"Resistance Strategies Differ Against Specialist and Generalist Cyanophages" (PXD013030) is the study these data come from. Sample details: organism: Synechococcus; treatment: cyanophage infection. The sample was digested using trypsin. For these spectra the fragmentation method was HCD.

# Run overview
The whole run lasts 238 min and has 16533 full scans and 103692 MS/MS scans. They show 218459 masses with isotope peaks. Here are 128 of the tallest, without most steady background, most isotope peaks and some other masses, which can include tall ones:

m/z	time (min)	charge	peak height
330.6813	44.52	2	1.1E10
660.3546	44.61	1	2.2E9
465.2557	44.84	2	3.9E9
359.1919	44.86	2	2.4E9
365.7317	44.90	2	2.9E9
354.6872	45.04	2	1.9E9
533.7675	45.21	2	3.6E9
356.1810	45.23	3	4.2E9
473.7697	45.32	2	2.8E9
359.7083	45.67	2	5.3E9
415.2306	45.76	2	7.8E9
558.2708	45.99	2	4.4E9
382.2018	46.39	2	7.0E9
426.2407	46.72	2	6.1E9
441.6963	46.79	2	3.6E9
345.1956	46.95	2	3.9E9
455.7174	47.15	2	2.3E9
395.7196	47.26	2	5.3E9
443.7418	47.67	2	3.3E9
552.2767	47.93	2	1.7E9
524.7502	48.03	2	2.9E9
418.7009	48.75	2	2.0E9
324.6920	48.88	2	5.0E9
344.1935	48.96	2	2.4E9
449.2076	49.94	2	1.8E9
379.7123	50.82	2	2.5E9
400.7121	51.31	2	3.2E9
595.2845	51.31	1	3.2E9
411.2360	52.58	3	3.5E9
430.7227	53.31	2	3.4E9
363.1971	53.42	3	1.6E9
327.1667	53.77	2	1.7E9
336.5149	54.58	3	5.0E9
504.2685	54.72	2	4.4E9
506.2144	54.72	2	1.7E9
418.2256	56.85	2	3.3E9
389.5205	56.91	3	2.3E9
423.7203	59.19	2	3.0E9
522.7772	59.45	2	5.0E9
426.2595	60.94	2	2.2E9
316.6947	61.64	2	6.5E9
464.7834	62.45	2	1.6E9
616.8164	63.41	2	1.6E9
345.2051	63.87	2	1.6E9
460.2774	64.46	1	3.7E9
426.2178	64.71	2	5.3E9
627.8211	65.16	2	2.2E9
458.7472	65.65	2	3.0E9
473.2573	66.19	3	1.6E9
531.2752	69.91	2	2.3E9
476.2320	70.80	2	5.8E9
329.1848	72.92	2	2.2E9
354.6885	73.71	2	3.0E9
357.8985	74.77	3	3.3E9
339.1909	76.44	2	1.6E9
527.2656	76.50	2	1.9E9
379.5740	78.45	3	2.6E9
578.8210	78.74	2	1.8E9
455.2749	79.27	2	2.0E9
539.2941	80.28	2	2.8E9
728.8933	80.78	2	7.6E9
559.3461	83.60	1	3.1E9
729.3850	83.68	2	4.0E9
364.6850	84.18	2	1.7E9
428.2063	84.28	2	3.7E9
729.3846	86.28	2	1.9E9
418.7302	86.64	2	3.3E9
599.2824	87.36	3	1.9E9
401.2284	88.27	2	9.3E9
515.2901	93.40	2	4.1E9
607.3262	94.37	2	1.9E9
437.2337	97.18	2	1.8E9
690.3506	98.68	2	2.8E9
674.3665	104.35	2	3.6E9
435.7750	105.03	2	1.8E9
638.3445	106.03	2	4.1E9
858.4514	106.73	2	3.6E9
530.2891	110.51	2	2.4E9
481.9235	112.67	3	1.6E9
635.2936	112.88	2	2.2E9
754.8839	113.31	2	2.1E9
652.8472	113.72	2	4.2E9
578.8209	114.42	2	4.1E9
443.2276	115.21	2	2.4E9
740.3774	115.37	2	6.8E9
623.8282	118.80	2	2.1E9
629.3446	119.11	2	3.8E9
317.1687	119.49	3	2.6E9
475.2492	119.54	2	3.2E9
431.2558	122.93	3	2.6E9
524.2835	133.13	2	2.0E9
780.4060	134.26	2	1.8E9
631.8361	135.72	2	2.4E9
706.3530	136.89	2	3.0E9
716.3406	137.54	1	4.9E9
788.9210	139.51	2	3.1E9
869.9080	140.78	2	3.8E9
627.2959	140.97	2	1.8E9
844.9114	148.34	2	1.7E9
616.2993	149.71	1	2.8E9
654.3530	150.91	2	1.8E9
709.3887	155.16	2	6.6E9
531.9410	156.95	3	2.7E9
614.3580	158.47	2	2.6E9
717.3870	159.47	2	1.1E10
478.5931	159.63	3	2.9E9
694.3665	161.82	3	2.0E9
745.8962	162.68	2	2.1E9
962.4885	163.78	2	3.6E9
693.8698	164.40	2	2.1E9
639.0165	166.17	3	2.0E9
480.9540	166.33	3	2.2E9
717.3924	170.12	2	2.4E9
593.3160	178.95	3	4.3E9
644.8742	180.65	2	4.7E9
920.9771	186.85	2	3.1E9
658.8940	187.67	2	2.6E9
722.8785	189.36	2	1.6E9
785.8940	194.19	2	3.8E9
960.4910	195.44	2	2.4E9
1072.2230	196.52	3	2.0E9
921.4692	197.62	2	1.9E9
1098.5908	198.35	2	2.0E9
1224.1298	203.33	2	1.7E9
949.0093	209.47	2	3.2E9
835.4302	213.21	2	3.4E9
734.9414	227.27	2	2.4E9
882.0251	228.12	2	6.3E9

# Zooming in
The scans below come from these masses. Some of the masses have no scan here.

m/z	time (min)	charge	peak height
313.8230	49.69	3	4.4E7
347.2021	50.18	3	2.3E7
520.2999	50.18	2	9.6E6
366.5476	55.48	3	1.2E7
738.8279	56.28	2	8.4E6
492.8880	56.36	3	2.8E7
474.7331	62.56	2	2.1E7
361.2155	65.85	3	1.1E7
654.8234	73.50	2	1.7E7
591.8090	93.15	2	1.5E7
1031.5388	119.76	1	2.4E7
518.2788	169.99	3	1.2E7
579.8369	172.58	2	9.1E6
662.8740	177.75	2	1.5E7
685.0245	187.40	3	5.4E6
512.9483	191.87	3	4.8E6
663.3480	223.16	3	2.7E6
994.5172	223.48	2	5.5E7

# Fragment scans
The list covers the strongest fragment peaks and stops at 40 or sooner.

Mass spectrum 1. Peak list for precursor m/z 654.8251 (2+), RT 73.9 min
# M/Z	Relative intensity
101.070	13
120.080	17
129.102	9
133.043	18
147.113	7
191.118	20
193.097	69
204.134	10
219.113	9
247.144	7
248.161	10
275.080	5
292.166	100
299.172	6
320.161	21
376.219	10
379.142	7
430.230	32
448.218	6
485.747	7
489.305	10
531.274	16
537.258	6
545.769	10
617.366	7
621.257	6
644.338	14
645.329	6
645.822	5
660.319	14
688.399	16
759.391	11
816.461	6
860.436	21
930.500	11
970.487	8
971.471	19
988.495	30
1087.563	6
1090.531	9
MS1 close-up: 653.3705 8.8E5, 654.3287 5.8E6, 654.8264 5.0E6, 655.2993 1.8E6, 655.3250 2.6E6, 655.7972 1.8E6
Suggested sequence: AFC[+57.0215]NQAQIQTK
How sure: confident, 99%
Assignments:
147.113: y1
248.161: y2
376.219: y3
489.305: y4
617.366: y5
688.399: y6
816.461: y7
930.500: y8
1090.531: y9
545.769: y9++
219.113: b2
379.142: b3
129.102: y1-H2O
537.258: y9-NH3++
191.118: a2
645.822: precursor-H2O++
101.070: Q immonium
120.080: F immonium
133.043: C(cam) immonium

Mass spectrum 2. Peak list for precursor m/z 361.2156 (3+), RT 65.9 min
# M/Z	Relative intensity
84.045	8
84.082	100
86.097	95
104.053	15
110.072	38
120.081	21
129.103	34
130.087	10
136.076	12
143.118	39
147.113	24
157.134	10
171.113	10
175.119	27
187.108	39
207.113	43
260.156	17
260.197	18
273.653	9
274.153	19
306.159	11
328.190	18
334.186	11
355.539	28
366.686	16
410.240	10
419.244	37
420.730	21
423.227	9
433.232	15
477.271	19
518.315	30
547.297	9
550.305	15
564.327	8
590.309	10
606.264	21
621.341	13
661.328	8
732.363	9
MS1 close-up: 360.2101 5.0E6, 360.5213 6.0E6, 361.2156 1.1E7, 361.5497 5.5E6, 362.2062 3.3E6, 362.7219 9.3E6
Suggested sequence: KINAHVLMR
How sure: confident, 99%
Assignments:
175.119: y1
306.159: y2
419.244: y3
518.315: y4
328.190: y5++
420.730: y7++
477.271: y8++
564.327: b5
410.240: b4-NH3
547.297: b5-NH3
274.153: b5-NH3++
355.539: precursor-NH3+++
84.082: K-NH3 immonium
86.097: L/I immonium
104.053: M immonium
110.072: H immonium

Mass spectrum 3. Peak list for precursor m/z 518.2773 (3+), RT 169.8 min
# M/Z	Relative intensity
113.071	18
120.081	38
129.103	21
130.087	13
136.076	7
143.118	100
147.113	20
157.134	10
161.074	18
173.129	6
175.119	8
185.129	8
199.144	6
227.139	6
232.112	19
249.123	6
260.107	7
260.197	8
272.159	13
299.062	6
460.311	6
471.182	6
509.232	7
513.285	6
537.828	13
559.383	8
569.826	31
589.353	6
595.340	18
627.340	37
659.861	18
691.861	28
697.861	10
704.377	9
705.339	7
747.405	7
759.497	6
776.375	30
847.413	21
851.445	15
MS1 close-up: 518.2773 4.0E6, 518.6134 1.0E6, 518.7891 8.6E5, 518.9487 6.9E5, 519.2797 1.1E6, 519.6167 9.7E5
Suggested sequence: [+57.0215]-LEDIRFPM[+15.9949]AFIK
How sure: fairly confident, 85%
Assignments:
147.113: y1
260.197: y2
513.285: y8++
569.826: y9++
627.340: y10++
691.861: y11++
129.103: y1-H2O
130.087: y1-NH3
537.828: y9-CH4SO++
595.340: y10-CH4SO++
659.861: y11-CH4SO++
143.118: a1
272.159: a2
120.081: F immonium

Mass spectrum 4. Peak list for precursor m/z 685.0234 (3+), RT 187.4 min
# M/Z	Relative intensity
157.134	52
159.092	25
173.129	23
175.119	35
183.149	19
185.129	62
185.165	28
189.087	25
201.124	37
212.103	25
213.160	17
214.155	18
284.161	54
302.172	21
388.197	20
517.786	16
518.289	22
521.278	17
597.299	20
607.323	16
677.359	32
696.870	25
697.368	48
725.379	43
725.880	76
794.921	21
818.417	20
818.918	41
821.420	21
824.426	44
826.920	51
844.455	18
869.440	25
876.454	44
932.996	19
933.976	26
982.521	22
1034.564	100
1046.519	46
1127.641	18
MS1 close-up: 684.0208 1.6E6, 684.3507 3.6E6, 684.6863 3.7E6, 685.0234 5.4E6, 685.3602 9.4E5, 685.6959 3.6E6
Suggested sequence: STLVNELLHPALEN[+0.9840]GLGM[+15.9949]K
How sure: leaning, 75%
Assignments:
521.278: y5
1046.519: y10
826.920: y15++
876.454: y16++
932.996: y17++
189.087: b2
302.172: b3
982.521: y10-CH4SO
696.870: y13-NH3++
794.921: y15-CH4SO++
844.455: y16-CH4SO++
284.161: b3-H2O

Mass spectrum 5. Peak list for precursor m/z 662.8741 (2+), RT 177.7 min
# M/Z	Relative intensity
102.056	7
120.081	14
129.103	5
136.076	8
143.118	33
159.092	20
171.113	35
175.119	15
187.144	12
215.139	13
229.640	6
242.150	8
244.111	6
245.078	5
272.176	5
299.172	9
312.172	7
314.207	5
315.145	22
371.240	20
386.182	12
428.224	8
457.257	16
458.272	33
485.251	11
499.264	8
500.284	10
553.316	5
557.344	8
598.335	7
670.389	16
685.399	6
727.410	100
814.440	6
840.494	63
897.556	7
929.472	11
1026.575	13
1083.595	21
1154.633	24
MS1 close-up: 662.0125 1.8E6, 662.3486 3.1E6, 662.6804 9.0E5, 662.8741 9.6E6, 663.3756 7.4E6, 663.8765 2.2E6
Suggested sequence: AVAGWLGGLEPVR
How sure: confident, 99%
Assignments:
175.119: y1
371.240: y3
500.284: y4
670.389: y6
727.410: y7
840.494: y8
1026.575: y9
1083.595: y10
1154.633: y11
171.113: b2
242.150: b3
299.172: b4
485.251: b5
598.335: b6
143.118: a2
457.257: a5
315.145: AGW internal
102.056: E immonium
159.092: W immonium

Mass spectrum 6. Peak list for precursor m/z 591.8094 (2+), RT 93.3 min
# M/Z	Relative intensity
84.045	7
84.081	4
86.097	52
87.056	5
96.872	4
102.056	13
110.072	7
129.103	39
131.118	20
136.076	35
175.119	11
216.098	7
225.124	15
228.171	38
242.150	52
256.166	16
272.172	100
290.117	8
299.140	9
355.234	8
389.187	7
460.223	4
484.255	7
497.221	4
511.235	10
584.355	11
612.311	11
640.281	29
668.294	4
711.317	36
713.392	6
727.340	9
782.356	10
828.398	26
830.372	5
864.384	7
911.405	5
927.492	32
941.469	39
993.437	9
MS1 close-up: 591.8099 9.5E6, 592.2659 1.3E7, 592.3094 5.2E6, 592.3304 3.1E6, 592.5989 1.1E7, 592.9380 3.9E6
Suggested sequence: LQLTDQPDPR
How sure: confident, 99%
Assignments:
175.119: y1
272.172: y2
484.255: y4
612.311: y5
727.340: y6
941.469: y8
242.150: b2
355.234: b3
225.124: b2-NH3
84.045: Q-NH3 immonium
86.097: L/I immonium

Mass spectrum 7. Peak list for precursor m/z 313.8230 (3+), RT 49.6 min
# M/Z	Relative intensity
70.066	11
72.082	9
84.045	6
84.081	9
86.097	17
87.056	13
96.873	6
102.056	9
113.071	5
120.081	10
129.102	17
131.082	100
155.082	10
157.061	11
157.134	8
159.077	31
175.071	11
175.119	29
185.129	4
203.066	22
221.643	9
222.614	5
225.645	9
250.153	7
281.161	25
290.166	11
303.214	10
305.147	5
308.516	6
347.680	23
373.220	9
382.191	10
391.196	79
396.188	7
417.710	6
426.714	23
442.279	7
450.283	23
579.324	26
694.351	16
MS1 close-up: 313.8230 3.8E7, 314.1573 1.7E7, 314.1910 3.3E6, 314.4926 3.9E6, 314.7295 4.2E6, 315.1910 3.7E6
Suggested sequence: SASDEFKR
How sure: confident, 99%
Assignments:
175.119: y1
303.214: y2
450.283: y3
225.645: y3++
579.324: y4
290.166: y4++
694.351: y5
347.680: y5++
391.196: y6++
426.714: y7++
159.077: b2
281.161: y4-H2O++
382.191: y6-H2O++
417.710: y7-H2O++
131.082: a2
175.071: SD-CO internal
203.066: SD internal
84.045: E-H2O immonium
84.081: K-NH3 immonium
102.056: E immonium
120.081: F immonium

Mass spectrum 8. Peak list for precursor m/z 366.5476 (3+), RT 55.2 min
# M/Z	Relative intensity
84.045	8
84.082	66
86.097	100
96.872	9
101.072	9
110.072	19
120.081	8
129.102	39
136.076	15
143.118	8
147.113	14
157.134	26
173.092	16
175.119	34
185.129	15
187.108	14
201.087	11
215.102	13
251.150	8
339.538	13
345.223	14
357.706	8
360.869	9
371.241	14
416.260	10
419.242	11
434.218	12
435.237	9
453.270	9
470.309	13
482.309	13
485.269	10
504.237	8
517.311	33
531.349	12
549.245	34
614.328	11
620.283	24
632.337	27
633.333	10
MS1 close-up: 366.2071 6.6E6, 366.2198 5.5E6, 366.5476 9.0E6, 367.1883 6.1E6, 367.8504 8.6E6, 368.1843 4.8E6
Against scan 2, this peptide measures about 16.00 Da heavier. Shared peaks include scan 2's y1. Moved by the same mass, divided by the ion's charge: that scan's y3 to 435.237, y8++ to 485.269.
Suggested sequence: KINAHVLM[+15.9949]R
How sure: fairly confident, 90%
Assignments:
175.119: y1
435.237: y3
485.269: y8++
371.241: y3-CH4SO
470.309: y4-CH4SO
453.270: y8-CH4SO++
360.869: precursor-NH3+++
84.082: K-NH3 immonium
86.097: L/I immonium
110.072: H immonium

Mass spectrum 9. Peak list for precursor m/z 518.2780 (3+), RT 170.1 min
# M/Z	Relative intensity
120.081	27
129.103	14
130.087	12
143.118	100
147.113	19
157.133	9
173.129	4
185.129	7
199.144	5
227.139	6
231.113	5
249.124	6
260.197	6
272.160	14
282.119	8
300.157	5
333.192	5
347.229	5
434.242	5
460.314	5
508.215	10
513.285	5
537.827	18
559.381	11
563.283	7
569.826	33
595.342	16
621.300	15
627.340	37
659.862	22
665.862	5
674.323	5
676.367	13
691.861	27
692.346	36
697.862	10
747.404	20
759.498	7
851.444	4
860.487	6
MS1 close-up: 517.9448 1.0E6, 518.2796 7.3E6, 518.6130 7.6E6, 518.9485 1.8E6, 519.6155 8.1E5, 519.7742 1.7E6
The same precursor as scan 3 and at about the same time. The peaks in common include scan 3's y1, y2, y8++, y9++, y10++ and y11++.
Suggested sequence: [+57.0215]-LEDIRFPM[+15.9949]AFIK
How sure: leaning, 80%
Assignments:
147.113: y1
260.197: y2
513.285: y8++
569.826: y9++
627.340: y10++
691.861: y11++
300.157: b2
129.103: y1-H2O
130.087: y1-NH3
537.827: y9-CH4SO++
595.342: y10-CH4SO++
659.862: y11-CH4SO++
143.118: a1
272.160: a2
120.081: F immonium

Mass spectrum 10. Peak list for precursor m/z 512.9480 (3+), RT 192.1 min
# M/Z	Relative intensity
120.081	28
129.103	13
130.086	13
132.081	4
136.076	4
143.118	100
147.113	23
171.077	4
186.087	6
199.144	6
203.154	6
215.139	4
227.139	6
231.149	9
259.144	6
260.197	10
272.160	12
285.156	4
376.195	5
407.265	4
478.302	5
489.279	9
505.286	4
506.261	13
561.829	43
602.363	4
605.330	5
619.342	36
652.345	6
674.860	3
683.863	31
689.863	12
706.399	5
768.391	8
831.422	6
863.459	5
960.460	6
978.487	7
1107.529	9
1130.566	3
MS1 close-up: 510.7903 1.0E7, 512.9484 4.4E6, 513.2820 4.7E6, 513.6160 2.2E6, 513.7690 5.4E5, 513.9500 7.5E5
Relative to scan 3, this peptide measures about 15.99 Da lighter. The peaks in common include that scan's y1 and y2. Shifted by that mass, divided by the ion's charge: scan 3's y8++ to 505.286, y9++ to 561.829, y10++ to 619.342, y11++ to 683.863.
Suggested sequence: [+57.0215]-LEDIRFPMAFIK
How sure: fairly confident, 85%
Assignments:
147.113: y1
260.197: y2
407.265: y3
478.302: y4
706.399: y6
505.286: y8++
561.829: y9++
619.342: y10++
683.863: y11++
1130.566: b9
129.103: y1-H2O
130.086: y1-NH3
674.860: y11-H2O++
143.118: a1
272.160: a2
120.081: F immonium

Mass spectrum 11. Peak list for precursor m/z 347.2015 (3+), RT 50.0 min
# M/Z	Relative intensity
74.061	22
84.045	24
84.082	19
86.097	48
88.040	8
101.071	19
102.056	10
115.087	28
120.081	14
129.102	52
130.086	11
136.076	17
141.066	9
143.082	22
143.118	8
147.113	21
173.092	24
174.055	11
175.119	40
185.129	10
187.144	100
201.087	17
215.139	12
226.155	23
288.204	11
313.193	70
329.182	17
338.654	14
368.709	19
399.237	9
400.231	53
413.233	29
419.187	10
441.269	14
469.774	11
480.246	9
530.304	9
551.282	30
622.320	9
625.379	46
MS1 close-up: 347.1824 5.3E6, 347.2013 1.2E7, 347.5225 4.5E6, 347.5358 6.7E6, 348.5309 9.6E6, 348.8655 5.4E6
Suggested sequence: TLAEPKPQR
How sure: confident, 99%
Assignments:
175.119: y1
400.231: y3
625.379: y5
313.193: y5++
413.233: y7++
469.774: y8++
215.139: b2
368.709: y6-H2O++
74.061: a1
187.144: a2
173.092: AE-CO internal
185.129: LA internal
201.087: AE internal
226.155: PK internal
84.045: E-H2O immonium
84.082: K-NH3 immonium
86.097: L/I immonium
101.071: Q immonium
102.056: E immonium

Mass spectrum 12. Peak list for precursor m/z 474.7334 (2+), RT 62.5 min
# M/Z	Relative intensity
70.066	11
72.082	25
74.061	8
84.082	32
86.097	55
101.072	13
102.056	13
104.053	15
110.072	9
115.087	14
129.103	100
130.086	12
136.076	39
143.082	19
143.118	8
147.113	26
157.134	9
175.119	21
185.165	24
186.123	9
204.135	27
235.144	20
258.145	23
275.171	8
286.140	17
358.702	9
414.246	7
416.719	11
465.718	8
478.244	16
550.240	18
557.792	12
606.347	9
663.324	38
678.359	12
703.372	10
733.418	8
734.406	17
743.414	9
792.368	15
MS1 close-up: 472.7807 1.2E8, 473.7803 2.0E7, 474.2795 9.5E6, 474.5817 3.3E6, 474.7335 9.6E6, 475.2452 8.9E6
Suggested sequence: MNTENLAR
How sure: fairly confident, 90%
Assignments:
175.119: y1
703.372: y6
465.718: precursor-H2O++
74.061: T immonium
86.097: L/I immonium
102.056: E immonium
104.053: M immonium

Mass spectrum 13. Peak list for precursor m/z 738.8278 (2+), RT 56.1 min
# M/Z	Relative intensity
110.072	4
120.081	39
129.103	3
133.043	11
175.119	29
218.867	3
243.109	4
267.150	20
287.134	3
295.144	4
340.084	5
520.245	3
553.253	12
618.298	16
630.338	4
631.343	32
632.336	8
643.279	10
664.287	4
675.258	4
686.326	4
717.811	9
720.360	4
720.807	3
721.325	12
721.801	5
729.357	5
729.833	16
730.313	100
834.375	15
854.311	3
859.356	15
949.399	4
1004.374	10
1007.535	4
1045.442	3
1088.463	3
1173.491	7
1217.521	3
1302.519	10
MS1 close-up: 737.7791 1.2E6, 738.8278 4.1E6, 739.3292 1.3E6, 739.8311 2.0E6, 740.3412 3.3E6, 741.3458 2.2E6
Suggested sequence: NQERDSEWQER
How sure: confident, 99%
Assignments:
175.119: y1
618.298: y4
834.375: y6
949.399: y7
553.253: y8++
243.109: b2
643.279: b5
730.313: b6
859.356: b7
1045.442: b8
1173.491: b9
1302.519: b10
287.134: y2-NH3
1088.463: y8-NH3
1217.521: y9-NH3

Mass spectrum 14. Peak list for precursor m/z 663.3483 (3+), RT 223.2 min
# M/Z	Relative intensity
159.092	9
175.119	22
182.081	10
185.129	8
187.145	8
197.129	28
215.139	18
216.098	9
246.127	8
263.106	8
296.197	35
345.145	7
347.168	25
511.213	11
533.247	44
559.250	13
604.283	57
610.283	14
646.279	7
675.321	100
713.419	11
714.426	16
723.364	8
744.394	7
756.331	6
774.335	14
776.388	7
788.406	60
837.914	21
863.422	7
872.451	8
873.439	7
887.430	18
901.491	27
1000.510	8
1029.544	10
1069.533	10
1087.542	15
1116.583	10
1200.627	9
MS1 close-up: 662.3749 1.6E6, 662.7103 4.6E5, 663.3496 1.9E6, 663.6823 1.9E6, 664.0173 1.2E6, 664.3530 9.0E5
Suggested sequence: LTVPEGFQSQLLAAWGDR
How sure: confident, 99%
Assignments:
175.119: y1
347.168: y3
533.247: y4
604.283: y5
675.321: y6
788.406: y7
901.491: y8
1029.544: y9
1116.583: y10
837.914: y15++
215.139: b2
744.394: b7
872.451: b8
1087.542: b10
1200.627: b11
197.129: b2-H2O
296.197: b3-H2O
1069.533: b10-H2O
187.145: a2
185.129: LA internal
216.098: QS internal
559.250: PEGFQ internal
646.279: PEGFQS internal
159.092: W immonium

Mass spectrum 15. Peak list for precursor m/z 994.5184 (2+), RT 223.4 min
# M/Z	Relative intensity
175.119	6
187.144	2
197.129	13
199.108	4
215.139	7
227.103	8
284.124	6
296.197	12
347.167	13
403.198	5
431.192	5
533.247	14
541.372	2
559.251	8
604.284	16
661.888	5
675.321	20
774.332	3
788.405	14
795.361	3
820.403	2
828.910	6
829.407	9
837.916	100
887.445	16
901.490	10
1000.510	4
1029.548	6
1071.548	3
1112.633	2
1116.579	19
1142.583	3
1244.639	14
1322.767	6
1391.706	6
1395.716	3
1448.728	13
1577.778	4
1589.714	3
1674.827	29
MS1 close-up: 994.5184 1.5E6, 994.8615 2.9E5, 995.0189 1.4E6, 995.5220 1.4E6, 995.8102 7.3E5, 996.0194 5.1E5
The same neutral mass as scan 14, at another charge and at about the same time. Shared peaks include that scan's y4, y5, y6, y7, y8, y9, y10 and y15++.
Suggested sequence: LTVPEGFQSQLLAAWGDR
How sure: confident, 99%
Assignments:
175.119: y1
347.167: y3
533.247: y4
604.284: y5
675.321: y6
788.405: y7
901.490: y8
1029.548: y9
1116.579: y10
1244.639: y11
1391.706: y12
1448.728: y13
1577.778: y14
1674.827: y15
837.916: y15++
887.445: y16++
215.139: b2
828.910: y15-H2O++
829.407: y15-NH3++
197.129: b2-H2O
296.197: b3-H2O
187.144: a2
199.108: PE-CO internal
227.103: PE internal
284.124: PEG internal
431.192: PEGF internal
559.251: PEGFQ internal

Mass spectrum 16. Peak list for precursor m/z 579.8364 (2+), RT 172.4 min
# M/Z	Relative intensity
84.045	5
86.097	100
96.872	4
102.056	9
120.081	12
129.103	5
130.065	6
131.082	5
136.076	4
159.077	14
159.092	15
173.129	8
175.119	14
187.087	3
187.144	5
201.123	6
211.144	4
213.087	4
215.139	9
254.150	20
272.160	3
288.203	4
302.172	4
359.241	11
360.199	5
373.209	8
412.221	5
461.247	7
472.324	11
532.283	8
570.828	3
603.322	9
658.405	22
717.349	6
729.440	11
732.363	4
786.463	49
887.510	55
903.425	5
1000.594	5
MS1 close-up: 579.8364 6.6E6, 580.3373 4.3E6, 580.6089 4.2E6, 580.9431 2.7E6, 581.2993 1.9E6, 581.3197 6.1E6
Suggested sequence: ASITGAWIALR
How sure: confident, 99%
Assignments:
175.119: y1
288.203: y2
359.241: y3
472.324: y4
658.405: y5
729.440: y6
786.463: y7
887.510: y8
1000.594: y9
159.077: b2
272.160: b3
373.209: b4
254.150: b3-H2O
412.221: b5-H2O
131.082: a2
570.828: precursor-H2O++
173.129: SI-CO internal
187.144: IT-CO internal
201.123: SI internal
215.139: IT internal
302.172: SIT internal
86.097: L/I immonium
159.092: W immonium

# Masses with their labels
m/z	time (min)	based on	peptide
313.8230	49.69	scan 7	SASDEFKR
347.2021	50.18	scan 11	TLAEPKPQR
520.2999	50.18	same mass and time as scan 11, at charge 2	TLAEPKPQR
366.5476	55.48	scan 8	KINAHVLM[+15.9949]R
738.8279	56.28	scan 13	NQERDSEWQER
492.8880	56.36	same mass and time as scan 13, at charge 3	NQERDSEWQER
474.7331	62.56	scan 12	MNTENLAR
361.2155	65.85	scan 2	KINAHVLMR
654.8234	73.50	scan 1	AFC[+57.0215]NQAQIQTK
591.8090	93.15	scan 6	LQLTDQPDPR
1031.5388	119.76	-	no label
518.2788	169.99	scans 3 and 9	[+57.0215]-LEDIRFPM[+15.9949]AFIK
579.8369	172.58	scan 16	ASITGAWIALR
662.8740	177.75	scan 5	AVAGWLGGLEPVR
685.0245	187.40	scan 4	STLVNELLHPALEN[+0.9840]GLGM[+15.9949]K (uncertain)
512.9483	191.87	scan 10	[+57.0215]-LEDIRFPMAFIK
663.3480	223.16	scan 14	LTVPEGFQSQLLAAWGDR
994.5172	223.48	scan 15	LTVPEGFQSQLLAAWGDR